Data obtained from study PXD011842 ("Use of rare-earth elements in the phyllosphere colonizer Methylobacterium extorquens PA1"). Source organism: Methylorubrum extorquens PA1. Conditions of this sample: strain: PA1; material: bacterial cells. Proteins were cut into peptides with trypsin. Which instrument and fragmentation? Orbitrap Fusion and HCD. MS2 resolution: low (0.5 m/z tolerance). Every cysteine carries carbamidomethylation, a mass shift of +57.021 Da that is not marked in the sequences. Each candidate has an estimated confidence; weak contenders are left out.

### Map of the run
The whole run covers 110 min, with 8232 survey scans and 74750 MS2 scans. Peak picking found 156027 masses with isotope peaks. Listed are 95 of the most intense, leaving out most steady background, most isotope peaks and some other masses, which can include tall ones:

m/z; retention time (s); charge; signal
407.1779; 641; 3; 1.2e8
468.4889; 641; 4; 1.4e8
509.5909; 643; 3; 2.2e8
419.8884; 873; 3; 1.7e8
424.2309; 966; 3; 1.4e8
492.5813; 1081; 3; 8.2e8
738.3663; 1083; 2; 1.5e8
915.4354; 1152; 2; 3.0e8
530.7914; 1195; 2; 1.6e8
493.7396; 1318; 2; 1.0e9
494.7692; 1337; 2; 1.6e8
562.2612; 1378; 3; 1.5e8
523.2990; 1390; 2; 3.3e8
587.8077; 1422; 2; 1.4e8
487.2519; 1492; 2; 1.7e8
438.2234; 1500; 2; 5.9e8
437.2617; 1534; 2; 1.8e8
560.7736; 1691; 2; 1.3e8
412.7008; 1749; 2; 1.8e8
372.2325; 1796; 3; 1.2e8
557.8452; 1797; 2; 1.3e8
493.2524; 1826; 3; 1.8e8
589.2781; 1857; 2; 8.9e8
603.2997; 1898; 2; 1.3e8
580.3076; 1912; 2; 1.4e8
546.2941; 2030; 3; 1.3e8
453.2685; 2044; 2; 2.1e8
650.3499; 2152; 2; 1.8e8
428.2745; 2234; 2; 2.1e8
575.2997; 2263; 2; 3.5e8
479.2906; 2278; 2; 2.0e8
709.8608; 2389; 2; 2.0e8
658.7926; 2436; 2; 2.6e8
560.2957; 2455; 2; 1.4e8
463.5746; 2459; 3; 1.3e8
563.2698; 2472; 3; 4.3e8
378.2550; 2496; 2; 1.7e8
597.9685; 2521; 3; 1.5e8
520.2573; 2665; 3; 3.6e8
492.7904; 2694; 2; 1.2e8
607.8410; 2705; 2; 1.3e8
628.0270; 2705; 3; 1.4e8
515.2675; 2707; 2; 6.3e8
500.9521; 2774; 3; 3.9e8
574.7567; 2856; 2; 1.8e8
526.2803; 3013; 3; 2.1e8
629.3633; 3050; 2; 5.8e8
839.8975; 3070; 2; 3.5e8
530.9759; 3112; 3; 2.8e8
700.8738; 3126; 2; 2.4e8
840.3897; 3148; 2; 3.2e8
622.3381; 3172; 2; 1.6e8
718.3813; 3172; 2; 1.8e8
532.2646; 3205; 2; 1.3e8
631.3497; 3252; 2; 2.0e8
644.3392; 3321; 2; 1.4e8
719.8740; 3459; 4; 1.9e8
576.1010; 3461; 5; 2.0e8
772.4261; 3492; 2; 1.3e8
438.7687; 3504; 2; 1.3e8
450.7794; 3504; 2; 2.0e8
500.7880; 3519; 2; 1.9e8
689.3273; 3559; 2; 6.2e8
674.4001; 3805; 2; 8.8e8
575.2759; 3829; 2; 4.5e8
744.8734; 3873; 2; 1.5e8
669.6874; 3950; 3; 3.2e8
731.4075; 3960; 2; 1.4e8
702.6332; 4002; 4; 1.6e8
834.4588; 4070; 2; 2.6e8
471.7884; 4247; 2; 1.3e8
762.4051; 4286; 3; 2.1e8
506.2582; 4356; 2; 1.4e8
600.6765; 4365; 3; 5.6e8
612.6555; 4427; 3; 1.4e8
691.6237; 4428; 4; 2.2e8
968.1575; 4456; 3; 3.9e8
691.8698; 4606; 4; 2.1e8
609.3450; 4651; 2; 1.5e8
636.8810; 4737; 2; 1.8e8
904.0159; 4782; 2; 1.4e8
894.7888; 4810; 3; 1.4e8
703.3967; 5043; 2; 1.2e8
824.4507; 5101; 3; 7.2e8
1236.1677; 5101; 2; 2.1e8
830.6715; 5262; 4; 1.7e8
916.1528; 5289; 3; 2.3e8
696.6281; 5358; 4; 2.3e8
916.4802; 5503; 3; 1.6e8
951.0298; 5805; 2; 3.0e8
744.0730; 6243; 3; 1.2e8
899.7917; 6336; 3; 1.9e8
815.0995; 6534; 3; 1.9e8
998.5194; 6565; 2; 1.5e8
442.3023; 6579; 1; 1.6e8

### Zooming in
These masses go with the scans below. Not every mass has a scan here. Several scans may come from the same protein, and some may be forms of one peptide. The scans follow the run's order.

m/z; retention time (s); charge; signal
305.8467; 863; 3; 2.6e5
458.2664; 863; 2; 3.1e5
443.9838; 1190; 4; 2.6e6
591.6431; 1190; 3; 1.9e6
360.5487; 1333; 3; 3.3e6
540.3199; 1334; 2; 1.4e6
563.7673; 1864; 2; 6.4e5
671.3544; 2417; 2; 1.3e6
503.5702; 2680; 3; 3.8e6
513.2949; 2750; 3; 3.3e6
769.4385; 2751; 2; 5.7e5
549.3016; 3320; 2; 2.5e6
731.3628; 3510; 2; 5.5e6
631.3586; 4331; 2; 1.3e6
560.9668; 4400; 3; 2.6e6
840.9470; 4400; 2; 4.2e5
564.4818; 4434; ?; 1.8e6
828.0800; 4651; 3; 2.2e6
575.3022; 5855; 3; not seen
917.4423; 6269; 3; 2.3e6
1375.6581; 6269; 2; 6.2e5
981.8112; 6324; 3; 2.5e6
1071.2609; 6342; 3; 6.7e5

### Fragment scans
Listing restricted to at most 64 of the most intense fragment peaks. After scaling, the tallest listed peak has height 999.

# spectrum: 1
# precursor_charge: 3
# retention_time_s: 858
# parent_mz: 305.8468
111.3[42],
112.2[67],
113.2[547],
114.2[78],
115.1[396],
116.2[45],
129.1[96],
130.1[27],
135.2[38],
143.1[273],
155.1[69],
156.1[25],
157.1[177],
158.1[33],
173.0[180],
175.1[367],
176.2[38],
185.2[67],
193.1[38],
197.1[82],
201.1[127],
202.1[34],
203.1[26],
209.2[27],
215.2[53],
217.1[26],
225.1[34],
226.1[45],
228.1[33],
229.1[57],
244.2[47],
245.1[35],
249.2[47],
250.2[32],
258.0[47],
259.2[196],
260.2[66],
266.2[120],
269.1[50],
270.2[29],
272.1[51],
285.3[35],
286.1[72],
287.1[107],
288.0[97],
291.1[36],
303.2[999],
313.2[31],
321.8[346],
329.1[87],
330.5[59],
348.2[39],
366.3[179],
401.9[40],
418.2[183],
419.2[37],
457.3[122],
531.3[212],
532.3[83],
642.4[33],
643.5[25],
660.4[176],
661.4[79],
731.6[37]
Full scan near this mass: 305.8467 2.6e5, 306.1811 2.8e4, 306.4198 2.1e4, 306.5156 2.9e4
Peptide matches:
1) IAAELDKR | 99%
Peak assignments:
303.2	y2
175.1	y1
321.8	y5-18^2+
531.3	y4
418.2	y3
366.3	y6^2+
157.1	a2 or y1-18
660.4	y5
266.2	y4^2+
532.3	y4 isotope
661.4	y5 isotope
185.2	b2
401.9	y7^2+
193.1	b4^2+
419.2	y3 isotope

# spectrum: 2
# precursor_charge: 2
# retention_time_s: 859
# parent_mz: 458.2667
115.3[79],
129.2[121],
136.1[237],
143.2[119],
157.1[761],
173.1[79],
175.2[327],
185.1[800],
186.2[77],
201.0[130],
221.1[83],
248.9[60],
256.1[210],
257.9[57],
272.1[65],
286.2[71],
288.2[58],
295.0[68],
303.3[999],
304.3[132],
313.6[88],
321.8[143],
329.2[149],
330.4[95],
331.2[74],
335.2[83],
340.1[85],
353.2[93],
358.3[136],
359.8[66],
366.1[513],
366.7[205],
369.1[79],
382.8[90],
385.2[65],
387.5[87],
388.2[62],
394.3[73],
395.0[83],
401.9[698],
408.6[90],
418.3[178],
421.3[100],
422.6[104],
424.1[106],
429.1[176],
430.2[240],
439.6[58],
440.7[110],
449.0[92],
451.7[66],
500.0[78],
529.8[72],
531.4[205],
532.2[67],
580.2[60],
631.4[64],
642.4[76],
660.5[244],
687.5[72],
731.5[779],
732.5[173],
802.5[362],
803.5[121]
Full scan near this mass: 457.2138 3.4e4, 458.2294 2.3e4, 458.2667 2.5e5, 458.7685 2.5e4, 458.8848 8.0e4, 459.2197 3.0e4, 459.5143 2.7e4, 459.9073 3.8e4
Same neutral mass as scan 1, in a different charge state and at about the same time. Recurring here: scan 1's b2, y1, y2, y3, y4, y5, y6^2+ and y7^2+.
Peptide matches:
1) IAAELDKR | 99%
Peak assignments:
303.3	y2
185.1	b2
731.5	y6
157.1	a2
401.9	y7^2+
366.1	y6^2+
802.5	y7
175.2	y1
660.5	y5
256.1	b3
531.4	y4
418.3	y3
732.5	y6 isotope
803.5	y7 isotope
642.4	y5-18
286.2	y2-17
385.2	b4

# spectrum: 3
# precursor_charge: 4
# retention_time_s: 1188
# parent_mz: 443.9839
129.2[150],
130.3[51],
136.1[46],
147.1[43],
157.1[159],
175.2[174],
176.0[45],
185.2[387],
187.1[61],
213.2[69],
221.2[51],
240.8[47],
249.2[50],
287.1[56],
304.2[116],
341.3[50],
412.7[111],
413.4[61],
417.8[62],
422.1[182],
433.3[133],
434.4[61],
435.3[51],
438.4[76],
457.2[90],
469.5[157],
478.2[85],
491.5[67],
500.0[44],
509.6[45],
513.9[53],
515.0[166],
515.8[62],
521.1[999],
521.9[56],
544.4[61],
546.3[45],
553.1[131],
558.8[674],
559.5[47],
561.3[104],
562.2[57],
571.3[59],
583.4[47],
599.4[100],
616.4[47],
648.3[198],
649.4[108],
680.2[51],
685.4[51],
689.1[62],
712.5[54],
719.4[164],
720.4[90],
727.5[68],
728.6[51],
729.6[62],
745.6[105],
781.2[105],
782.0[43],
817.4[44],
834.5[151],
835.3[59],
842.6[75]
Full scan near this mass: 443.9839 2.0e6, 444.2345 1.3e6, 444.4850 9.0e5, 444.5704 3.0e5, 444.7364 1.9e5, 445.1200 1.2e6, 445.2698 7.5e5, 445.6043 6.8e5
Peptide matches:
1) VLAIREEKDASQEER | 99%
Peak assignments:
521.1	y13^3+
558.8	y14^3+
185.2	a2
648.3	y5
175.2	y1
719.4	y6
157.1	y1-18
834.5	y7
433.3	y3
304.2	y2
649.4	y5 isotope
745.6	y12^2+
781.2	y13^2+
561.3	y4
720.4	y6 isotope
213.2	b2
417.8	y7^2+
835.3	y7 isotope
546.3	y9^2+

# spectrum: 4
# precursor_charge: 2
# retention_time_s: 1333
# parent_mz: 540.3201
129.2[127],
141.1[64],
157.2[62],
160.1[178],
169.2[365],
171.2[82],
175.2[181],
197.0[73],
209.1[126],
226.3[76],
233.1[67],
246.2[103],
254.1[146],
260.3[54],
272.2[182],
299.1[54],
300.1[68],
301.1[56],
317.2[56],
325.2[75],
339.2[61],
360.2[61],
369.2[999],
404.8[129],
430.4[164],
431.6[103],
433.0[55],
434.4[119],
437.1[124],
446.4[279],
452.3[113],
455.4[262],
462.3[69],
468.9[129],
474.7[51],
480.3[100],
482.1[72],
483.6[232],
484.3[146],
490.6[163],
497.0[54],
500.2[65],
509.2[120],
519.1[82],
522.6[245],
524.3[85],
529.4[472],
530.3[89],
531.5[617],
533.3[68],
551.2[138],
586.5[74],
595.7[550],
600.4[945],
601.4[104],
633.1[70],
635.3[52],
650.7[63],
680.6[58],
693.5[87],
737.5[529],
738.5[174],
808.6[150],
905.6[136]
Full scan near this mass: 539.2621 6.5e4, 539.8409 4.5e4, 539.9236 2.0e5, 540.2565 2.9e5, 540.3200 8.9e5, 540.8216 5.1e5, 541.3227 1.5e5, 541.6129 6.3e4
Peptide matches:
1) LGTAHAVLAAR | 99%
Peak assignments:
369.2	y7^2+
600.4	y6
531.5	precursor-18^2+
737.5	y7
529.4	y5
455.4	y9^2+
272.2	b3
175.2	y1
738.5	y7 isotope
430.4	y4
808.6	y8
551.2	b6
905.6	b10
404.8	y8^2+
452.3	a5
601.4	y6 isotope
246.2	y2
480.3	b5
530.3	y5 isotope
171.2	b2
325.2	b4-18
462.3	b5-18
533.3	b6-18
157.2	y1-18
317.2	y3

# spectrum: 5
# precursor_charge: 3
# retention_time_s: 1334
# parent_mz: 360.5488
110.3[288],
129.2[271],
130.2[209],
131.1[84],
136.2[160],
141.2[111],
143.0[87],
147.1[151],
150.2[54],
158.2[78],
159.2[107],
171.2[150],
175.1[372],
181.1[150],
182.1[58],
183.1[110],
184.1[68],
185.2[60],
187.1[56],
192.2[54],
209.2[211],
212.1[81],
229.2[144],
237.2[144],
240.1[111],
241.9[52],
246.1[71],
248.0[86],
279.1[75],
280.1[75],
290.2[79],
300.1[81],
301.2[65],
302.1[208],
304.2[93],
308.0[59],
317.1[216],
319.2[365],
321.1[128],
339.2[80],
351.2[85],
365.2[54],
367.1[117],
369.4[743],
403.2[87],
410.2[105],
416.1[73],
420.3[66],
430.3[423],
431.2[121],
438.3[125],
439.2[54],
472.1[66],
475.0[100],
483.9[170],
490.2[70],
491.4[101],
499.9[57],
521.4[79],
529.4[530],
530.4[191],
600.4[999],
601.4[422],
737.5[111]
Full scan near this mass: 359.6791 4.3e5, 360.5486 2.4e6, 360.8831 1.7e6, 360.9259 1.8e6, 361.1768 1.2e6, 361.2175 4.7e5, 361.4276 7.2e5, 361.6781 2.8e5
Same neutral mass as scan 4, in a different charge state and at about the same time. The peaks in common include scan 4's y1, y2, y3, y4, y5, y6, y7 and y7^2+.
Peptide matches:
1) LGTAHAVLAAR | 99%
Peak assignments:
600.4	y6
369.4	y7^2+
529.4	y5
430.3	y4
601.4	y6 isotope
175.1	y1
317.1	y3
530.4	y5 isotope
483.9	y10^2+
171.2	b2
431.2	y4 isotope
737.5	y7
159.2	y3^2+
158.2	y1-17
246.1	y2

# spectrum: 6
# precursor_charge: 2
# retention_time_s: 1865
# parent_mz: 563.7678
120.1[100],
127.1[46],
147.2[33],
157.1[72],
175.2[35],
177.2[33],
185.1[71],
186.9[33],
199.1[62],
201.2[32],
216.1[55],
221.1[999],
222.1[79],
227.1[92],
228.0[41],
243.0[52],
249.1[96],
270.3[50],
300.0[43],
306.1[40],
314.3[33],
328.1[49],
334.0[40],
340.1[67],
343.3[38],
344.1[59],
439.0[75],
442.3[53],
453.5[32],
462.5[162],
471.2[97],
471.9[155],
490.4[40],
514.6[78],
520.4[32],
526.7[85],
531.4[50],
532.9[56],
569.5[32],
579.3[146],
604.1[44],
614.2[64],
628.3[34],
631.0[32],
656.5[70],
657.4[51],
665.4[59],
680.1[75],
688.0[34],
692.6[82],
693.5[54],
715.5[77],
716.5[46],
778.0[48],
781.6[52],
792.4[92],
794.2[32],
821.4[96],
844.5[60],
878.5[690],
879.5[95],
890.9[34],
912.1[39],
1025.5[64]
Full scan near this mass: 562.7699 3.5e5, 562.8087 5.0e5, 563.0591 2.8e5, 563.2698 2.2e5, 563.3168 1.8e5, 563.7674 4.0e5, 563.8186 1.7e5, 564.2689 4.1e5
Peptide matches:
1) TFGEISSEEK | 99%
Peak assignments:
221.1	a2
878.5	y8
579.3	y5
120.1	imm F
821.4	y7
249.1	b2
879.5	y8 isotope
1025.5	y9
306.1	b3
147.2	y1

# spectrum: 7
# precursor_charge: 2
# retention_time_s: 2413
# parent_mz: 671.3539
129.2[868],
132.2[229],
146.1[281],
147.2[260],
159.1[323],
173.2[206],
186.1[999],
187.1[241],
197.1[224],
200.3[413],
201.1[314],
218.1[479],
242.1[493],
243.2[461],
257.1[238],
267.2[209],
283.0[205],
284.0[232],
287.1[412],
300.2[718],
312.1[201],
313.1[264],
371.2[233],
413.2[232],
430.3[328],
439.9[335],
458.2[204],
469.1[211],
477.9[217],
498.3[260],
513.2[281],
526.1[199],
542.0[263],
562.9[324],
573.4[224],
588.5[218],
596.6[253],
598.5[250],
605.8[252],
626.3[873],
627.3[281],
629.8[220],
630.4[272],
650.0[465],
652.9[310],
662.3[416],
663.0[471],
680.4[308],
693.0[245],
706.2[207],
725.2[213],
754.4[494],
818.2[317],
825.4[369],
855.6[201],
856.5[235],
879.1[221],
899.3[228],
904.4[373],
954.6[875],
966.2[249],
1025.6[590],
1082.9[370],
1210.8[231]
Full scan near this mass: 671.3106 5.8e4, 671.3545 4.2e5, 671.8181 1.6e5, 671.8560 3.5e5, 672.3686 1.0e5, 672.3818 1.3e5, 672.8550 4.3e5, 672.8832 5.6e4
Peptide matches:
1) KTGPEIQAEAGQI | 99%
Peak assignments:
954.6	b9
626.3	b6
1025.6	b10
754.4	b7
242.1	y2-18
662.3	precursor-18^2+
287.1	b3
825.4	b8
513.2	b5
627.3	b6 isotope
542.0	b11^2+
605.8	b12^2+
371.2	y4-17
132.2	y1
477.9	b9^2+

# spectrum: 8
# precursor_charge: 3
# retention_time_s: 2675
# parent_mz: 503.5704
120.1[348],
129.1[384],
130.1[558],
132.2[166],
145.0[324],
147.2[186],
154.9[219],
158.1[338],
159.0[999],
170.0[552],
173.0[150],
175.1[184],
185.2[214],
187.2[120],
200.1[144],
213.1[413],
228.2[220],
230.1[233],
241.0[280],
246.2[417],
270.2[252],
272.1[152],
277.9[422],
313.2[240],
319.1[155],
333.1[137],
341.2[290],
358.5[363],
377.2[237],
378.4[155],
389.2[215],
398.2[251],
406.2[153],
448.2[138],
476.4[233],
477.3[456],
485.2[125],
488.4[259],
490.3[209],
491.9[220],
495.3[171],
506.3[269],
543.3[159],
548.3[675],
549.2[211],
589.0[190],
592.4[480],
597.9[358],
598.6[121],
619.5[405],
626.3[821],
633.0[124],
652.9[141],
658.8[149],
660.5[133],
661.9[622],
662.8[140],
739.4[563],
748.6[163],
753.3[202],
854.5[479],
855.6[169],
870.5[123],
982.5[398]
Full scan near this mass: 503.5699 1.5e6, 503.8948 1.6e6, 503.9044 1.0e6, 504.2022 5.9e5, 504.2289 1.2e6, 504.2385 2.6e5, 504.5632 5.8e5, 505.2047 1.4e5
Peptide matches:
1) WAGPDKDFSGAMAR | 99%
Peak assignments:
159.0	imm W
626.3	y12^2+
661.9	y13^2+
739.4	y7
592.4	y6
854.5	y8
246.2	y2
982.5	y9
597.9	y11^2+
120.1	imm F
158.1	y1-17 or b3^2+
377.2	y3
230.1	a2
228.2	y2-18
491.9	y9^2+
589.0	y11-18^2+
175.1	y1
855.6	y8 isotope
448.2	y4

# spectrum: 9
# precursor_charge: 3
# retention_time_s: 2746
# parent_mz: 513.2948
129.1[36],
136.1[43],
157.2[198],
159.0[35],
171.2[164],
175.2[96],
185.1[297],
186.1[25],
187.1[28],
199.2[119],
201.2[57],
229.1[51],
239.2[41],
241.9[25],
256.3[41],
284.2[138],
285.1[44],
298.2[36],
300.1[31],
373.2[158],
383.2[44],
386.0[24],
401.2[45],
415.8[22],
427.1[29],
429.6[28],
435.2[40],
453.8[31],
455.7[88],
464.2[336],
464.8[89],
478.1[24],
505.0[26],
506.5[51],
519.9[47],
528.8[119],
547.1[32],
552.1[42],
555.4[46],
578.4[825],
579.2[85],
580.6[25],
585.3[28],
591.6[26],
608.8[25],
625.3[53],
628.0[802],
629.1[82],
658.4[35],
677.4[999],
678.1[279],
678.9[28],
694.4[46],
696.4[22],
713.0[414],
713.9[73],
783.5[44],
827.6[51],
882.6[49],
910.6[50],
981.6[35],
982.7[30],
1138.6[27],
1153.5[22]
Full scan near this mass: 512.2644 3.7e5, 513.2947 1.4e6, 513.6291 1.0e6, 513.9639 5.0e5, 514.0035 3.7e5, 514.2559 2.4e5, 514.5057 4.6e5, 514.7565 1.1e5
Peptide matches:
1) LAVVVEPGREDVVR | 99%
Peak assignments:
677.4	y12^2+
578.4	y10^2+
628.0	y11^2+
713.0	y13^2+
464.2	y8^2+
185.1	b2
157.2	a2 or y1-18
373.2	y3
284.2	b3
528.8	y9^2+
175.2	y1
455.7	y8-17^2+ or y8-18^2+
415.8	y7^2+

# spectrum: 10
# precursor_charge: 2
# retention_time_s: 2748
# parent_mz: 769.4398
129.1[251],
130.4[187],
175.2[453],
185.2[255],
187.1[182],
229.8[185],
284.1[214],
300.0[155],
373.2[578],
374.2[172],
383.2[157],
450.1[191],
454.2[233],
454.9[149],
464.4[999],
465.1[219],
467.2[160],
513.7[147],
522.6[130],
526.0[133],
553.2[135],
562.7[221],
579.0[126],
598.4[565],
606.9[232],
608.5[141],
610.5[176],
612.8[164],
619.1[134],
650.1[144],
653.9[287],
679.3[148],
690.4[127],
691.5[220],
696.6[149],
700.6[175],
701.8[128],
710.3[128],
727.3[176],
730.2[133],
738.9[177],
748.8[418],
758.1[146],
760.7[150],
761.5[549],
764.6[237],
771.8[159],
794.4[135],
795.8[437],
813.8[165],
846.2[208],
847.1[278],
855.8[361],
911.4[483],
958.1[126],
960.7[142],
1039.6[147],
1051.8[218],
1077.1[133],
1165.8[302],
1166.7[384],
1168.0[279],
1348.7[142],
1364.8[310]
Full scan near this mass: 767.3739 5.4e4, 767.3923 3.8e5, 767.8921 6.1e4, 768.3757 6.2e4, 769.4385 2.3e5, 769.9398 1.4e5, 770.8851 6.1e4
Same neutral mass as scan 9, in a different charge state and at about the same time. Shared peaks include that scan's b2, b3, y1 and y3.
Peptide matches:
1) LAVVVEPGREDVVR | 99%
Peak assignments:
464.4	y8^2+ or b5-18
373.2	y3
175.2	y1
1165.8	b11
185.2	b2
284.1	b3
374.2	y3 isotope
383.2	b4
760.7	precursor-18^2+
1039.6	y9-17
526.0	b10^2+
690.4	b7-18

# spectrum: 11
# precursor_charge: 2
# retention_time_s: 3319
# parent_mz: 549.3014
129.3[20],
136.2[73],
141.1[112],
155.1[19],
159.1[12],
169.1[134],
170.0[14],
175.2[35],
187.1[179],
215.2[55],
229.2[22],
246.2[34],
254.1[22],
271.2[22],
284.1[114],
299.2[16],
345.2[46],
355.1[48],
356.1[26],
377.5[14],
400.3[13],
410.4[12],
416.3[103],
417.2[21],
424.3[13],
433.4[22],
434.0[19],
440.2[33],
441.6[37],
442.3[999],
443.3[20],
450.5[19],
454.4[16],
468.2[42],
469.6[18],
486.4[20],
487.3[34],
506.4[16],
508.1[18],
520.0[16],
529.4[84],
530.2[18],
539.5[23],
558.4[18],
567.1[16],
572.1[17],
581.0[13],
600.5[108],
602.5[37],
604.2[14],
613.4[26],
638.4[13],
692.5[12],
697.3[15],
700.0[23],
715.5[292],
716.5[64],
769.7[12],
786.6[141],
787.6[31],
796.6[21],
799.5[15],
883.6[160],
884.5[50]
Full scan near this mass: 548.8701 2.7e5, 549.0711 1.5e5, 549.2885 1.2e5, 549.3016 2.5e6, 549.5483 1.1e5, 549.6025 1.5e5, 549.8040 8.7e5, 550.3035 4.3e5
Peptide matches:
1) DVPADALAVAR | 99%
Peak assignments:
442.3	y9^2+
715.5	y7
187.1	a2
883.6	y9
786.6	y8
284.1	a3
600.5	y6
416.3	y4
529.4	y5
716.5	y7 isotope
215.2	b2
884.5	y9 isotope
345.2	y3
175.2	y1
246.2	y2
787.6	y8 isotope
229.2	y2-17
433.4	y9-18^2+
417.2	y4 isotope

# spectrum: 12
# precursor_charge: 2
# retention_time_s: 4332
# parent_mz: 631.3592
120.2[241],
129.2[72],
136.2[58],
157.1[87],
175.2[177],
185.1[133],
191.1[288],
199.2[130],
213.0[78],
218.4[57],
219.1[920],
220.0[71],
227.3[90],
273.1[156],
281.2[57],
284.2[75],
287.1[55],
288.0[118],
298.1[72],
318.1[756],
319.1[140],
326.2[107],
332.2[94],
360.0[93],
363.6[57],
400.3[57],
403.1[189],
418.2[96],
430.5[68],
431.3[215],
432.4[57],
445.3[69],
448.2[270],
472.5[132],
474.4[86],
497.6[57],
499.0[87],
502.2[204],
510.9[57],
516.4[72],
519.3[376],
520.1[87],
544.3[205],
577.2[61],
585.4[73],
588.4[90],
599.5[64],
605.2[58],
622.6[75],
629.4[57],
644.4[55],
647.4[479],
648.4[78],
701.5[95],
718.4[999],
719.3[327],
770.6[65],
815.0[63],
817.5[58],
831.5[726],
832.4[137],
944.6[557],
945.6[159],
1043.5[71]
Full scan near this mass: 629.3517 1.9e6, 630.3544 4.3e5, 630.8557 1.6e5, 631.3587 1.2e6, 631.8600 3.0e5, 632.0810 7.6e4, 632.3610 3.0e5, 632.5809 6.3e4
Peptide matches:
1) AFVLLAQACLR | 99%
Peak assignments:
718.4	y6
219.1	b2
318.1	b3
831.5	y7
944.6	y8
647.4	y5
519.3	y4
719.3	y6 isotope
191.1	a2
448.2	y3
120.2	imm F
431.3	b4
544.3	b5
502.2	y4-17
175.2	y1
945.6	y8 isotope
832.4	y7 isotope
360.0	y6^2+
157.1	y1-18
520.1	y4 isotope
648.4	y5 isotope
516.4	a5
1043.5	y9
432.4	b4 isotope
629.4	y5-18

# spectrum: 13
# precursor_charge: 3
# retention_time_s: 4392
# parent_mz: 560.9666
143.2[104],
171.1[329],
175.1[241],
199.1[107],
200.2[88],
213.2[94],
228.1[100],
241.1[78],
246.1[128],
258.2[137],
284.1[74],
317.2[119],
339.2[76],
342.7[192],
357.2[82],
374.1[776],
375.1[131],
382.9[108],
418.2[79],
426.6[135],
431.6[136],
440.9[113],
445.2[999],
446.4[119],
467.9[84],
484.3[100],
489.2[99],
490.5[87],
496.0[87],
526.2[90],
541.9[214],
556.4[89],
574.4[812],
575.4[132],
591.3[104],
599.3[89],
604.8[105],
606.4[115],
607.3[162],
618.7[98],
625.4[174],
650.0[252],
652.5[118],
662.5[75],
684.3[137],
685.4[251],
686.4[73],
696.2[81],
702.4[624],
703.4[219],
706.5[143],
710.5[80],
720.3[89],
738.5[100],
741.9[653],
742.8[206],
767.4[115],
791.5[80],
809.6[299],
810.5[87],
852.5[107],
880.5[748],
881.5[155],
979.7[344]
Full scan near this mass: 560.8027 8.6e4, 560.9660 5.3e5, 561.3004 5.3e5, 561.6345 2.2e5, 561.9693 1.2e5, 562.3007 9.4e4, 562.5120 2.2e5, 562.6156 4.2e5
Peptide matches:
1) SMLGHVLAAVQEAGAAR | 99%
Peak assignments:
445.2	y5
574.4	y6
374.1	y4
880.5	b9
702.4	y7
979.7	b10
809.6	b8
685.4	y7-17
175.1	y1
703.4	y7 isotope
625.4	b6
607.3	b6-18
881.5	b9 isotope
684.3	y7-18
575.4	y6 isotope
375.1	y4 isotope
246.1	y2
446.4	y5 isotope
317.2	y3
440.9	b9^2+
738.5	b7
228.1	y2-18
526.2	b5
556.4	y6-18
490.5	b10^2+
810.5	b8 isotope
791.5	b8-18
686.4	y7-17 isotope

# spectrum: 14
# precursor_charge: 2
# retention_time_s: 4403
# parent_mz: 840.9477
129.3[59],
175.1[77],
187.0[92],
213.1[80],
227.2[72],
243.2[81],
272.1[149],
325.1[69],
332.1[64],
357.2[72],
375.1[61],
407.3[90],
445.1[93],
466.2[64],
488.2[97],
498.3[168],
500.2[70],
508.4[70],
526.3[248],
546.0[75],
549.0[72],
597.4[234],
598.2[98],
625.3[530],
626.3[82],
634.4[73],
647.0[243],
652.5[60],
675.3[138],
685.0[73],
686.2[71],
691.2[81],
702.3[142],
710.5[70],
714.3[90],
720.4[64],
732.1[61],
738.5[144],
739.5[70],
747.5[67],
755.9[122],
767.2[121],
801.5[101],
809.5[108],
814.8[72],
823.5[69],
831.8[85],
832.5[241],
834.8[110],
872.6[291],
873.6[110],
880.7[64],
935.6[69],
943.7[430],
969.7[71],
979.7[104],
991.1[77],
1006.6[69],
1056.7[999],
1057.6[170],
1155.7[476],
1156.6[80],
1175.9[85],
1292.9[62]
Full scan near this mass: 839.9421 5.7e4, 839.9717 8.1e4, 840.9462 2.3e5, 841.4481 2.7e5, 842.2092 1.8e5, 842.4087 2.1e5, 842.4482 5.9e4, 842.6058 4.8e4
The same neutral mass as scan 13, at another charge and at about the same time. The peaks in common include scan 13's b5, b6, b7, b8, b9, b10, y1 and y7.
Peptide matches:
1) SMLGHVLAAVQEAGAAR | 99%
Peak assignments:
1056.7	y11
625.3	b6
1155.7	y12
943.7	y10
872.6	y9
526.3	b5
647.0	y13^2+
597.4	a6
1057.6	y11 isotope
498.3	a5
738.5	b7
702.3	y7
675.3	y14^2+
873.6	y9 isotope
809.5	b8
979.7	b10
801.5	y8
831.8	precursor-18^2+
626.3	b6 isotope
1156.6	y12 isotope
175.1	y1
357.2	y4-17
739.5	b7 isotope
710.5	a7
508.4	b5-18
720.4	b7-18
332.1	b3
880.7	b9
1292.9	y13
732.1	y15^2+

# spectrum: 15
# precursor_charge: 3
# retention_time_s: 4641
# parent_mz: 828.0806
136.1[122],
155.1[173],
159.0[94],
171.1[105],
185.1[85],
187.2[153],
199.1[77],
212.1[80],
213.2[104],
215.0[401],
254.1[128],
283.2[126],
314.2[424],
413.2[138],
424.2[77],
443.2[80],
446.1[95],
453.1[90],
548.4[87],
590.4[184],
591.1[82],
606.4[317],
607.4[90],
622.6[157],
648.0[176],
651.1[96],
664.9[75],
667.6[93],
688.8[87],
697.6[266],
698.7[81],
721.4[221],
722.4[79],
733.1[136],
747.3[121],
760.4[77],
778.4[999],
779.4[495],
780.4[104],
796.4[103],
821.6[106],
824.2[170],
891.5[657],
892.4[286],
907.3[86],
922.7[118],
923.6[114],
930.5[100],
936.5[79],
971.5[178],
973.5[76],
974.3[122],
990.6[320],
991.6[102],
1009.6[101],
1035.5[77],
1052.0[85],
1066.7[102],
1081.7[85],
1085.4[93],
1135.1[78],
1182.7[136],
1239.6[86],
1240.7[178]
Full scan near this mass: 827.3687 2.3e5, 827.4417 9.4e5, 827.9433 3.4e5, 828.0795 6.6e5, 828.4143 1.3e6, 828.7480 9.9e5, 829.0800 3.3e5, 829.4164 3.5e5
Peptide matches:
1) DVVVEPHCVFGPGVVIGDGCTIR | 99%
Peak assignments:
778.4	y7
891.5	y8
779.4	y7 isotope
314.2	b3
215.0	b2
990.6	y9
606.4	y5
892.4	y8 isotope
697.6	b13^2+
721.4	y6
648.0	y18^3+
622.6	y12^2+
187.2	a2
413.2	b4
1182.7	b10
922.7	y17^2+
796.4	b15^2+
991.6	y9 isotope
651.1	y13^2+
1085.4	y20^2+
607.4	y5 isotope
1239.6	b11
936.5	b8
722.4	y6 isotope
1135.1	y21^2+
760.4	y7-18
973.5	y9-17

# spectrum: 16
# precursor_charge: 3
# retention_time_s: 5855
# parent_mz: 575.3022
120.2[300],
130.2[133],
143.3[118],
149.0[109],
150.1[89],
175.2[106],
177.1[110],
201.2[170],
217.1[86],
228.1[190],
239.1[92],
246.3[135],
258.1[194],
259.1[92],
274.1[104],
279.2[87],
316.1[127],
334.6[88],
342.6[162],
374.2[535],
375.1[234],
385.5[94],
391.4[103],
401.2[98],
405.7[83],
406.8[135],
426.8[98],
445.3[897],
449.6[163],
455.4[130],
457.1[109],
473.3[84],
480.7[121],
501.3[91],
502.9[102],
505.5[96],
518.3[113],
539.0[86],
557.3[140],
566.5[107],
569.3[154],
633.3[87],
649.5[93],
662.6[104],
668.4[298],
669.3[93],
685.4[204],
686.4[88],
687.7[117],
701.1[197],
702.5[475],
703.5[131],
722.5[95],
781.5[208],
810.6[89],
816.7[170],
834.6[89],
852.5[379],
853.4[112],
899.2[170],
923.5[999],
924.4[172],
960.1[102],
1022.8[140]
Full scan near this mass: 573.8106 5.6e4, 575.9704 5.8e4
Compared with scan 14, the neutral mass is about 43.00 Da heavier. Recurring here: scan 14's y1 and y7. Shifted by that mass: that scan's b5 to 569.3, b6 to 668.4, b7 to 781.5, b8 to 852.5, b9 to 923.5.
Peptide matches:
1) [Carbamyl]-SMLGHVLAAVQEAGAAR | 75%
Peak assignments:
923.5	b9
445.3	y5
374.2	y4
702.5	y7
852.5	b8
668.4	b6
781.5	b7
685.4	y7-17
924.4	b9 isotope
569.3	b5
1022.8	b10
246.3	y2
703.5	y7 isotope
853.4	b8 isotope
175.2	y1
391.4	b7^2+
401.2	y8^2+
426.8	b8^2+
669.3	b6 isotope
686.4	y7-17 isotope

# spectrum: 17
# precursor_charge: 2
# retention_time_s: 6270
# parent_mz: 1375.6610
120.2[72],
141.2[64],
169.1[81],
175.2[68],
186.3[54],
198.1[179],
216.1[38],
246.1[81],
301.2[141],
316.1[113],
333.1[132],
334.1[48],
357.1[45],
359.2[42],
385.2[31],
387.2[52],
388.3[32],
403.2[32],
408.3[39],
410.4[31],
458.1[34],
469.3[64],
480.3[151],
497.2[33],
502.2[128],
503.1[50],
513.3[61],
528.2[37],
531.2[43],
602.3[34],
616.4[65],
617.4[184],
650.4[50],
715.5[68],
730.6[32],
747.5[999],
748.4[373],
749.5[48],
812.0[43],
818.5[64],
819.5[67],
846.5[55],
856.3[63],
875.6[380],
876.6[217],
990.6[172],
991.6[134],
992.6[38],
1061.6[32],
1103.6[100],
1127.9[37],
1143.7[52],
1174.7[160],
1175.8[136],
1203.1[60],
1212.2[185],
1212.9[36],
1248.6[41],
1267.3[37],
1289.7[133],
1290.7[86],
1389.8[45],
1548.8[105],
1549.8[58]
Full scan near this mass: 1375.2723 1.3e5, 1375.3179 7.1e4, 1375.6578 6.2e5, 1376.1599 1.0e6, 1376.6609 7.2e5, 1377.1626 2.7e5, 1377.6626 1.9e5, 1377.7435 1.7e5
Peptide matches:
1) ASGLPAFADDSGLCVDALDGAPGLFSAR | 99%
Peak assignments:
747.5	y7
875.6	y9
748.4	y7 isotope
876.6	y9 isotope
198.1	b3-18
990.6	y10
1174.7	y12
480.3	y4
301.2	a4
1175.8	y12 isotope
991.6	y10 isotope
1289.7	y13
333.1	y3
316.1	y3-17
1548.8	y15
1103.6	y11
1290.7	y13 isotope
246.1	y2
120.2	imm F
175.2	y1
715.5	b8
616.4	a7
141.2	b2-18
469.3	a6
818.5	y8
1549.8	y15 isotope
650.4	y6
408.3	b5-18
216.1	b3
497.2	b6
1061.6	a12

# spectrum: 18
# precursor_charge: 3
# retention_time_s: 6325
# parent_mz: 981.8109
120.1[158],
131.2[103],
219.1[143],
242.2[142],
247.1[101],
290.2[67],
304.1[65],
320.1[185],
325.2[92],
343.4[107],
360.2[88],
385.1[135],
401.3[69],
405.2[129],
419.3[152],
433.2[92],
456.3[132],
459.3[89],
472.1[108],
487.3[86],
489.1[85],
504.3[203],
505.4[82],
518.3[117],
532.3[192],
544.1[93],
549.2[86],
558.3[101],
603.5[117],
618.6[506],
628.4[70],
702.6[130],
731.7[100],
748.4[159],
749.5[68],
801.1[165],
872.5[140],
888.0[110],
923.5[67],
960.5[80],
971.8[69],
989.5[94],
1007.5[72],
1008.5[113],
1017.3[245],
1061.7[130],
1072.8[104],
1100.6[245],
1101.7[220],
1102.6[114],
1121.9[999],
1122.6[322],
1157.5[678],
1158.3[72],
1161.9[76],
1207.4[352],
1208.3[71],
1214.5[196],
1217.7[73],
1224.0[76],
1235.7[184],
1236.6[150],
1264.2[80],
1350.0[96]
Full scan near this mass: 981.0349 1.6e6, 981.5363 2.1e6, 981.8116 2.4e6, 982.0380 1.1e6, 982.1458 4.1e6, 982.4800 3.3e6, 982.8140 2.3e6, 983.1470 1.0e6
Peptide matches:
1) VFGDLVAPLGSLGFGYDPMFRPEGMDR | 90%
Peak assignments:
1121.9	y20^2+
1157.5	y21^2+
618.6	y10^2+
504.3	y8^2+ or a5
532.3	b5
1235.7	y10
748.4	y20^3+
120.1	imm F
419.3	b4
1236.6	y10 isotope
219.1	a2
702.6	b7
603.5	a6
888.0	y15^2+
247.1	b2
989.5	y8-18
1217.7	y10-18
401.3	b4-18
290.2	y2

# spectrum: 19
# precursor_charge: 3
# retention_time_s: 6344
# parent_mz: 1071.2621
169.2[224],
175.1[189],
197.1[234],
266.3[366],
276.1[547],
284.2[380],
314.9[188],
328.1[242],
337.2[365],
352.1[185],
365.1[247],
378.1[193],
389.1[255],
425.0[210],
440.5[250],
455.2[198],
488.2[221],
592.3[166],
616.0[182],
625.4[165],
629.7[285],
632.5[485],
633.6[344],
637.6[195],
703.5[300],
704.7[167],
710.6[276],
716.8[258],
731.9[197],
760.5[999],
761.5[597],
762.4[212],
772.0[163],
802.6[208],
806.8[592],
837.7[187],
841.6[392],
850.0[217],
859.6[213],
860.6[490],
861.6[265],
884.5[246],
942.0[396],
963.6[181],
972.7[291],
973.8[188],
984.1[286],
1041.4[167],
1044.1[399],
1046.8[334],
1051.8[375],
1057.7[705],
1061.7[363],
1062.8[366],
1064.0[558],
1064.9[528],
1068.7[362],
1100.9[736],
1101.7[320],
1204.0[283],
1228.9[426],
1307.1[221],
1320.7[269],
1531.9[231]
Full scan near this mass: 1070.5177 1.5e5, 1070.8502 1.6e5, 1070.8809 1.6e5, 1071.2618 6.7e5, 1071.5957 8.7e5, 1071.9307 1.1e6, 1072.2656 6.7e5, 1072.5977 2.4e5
Peptide matches:
1) TLIGEGAFIGSNSALVAPVSVGAGALVGAGSVITR | 90%
Peak assignments:
760.5	y8
1100.9	y12
761.5	y8 isotope
276.1	y2
632.5	y6
1228.9	y14
841.6	y19^2+
1046.8	b11
1101.7	y12 isotope
703.5	y7
972.7	y10
389.1	y3
884.5	b9-18
328.1	b3
197.1	b2-18
488.2	y4
850.0	b18^2+
859.6	y9
175.1	y1
973.8	y10 isotope
704.7	y7 isotope

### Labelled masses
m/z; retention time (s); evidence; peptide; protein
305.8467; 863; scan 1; IAAELDKR; dITP/XTP pyrophosphatase (A0A2N9AZ69)
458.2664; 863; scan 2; IAAELDKR; dITP/XTP pyrophosphatase (A0A2N9AZ69)
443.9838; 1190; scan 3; VLAIREEKDASQEER; a variant or close relative of glmU
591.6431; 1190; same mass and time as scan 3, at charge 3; VLAIREEKDASQEER; a variant or close relative of glmU
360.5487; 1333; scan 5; LGTAHAVLAAR; glmU
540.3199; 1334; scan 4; LGTAHAVLAAR; glmU
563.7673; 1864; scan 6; TFGEISSEEK; dITP/XTP pyrophosphatase (A0A2N9AZ69)
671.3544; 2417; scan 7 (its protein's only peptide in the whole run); KTGPEIQAEAGQI; lgt (rests on one peptide)
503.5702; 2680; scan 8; WAGPDKDFSGAMAR; dITP/XTP pyrophosphatase (A0A2N9AZ69)
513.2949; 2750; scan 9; LAVVVEPGREDVVR; glmU
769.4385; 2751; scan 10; LAVVVEPGREDVVR; glmU
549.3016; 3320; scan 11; DVPADALAVAR; glmU
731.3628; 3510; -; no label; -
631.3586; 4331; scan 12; AFVLLAQACLR; dITP/XTP pyrophosphatase (A0A2N9AZ69)
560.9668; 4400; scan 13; SMLGHVLAAVQEAGAAR; glmU
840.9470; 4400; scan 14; SMLGHVLAAVQEAGAAR; glmU
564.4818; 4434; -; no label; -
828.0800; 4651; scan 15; DVVVEPHCVFGPGVVIGDGCTIR; glmU
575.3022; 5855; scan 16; [Carbamyl]-SMLGHVLAAVQEAGAAR (uncertain); glmU, if the peptide is right
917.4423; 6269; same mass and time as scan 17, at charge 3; ASGLPAFADDSGLCVDALDGAPGLFSAR; dITP/XTP pyrophosphatase (A0A2N9AZ69)
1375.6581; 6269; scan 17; ASGLPAFADDSGLCVDALDGAPGLFSAR; dITP/XTP pyrophosphatase (A0A2N9AZ69)
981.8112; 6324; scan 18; VFGDLVAPLGSLGFGYDPMFRPEGMDR; dITP/XTP pyrophosphatase (A0A2N9AZ69)
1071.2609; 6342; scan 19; TLIGEGAFIGSNSALVAPVSVGAGALVGAGSVITR; glmU

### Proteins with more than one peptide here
- Scans 1, 2, 6, 8, 12, 17 and 18: 6 peptides of dITP/XTP pyrophosphatase (TK0001_6056, A0A2N9AZ69, Methylorubrum extorquens). These scans cover residues 67-116, 145-181 and 198-208 of its 211 residues.
- Scans 3, 4, 5, 9, 10, 11, 13, 14, 15 and 19: 7 peptides of Bifunctional protein GlmU (glmU, A0AAX3WD48, Methylorubrum extorquens) or of its close relatives. Scan 16 may belong here too.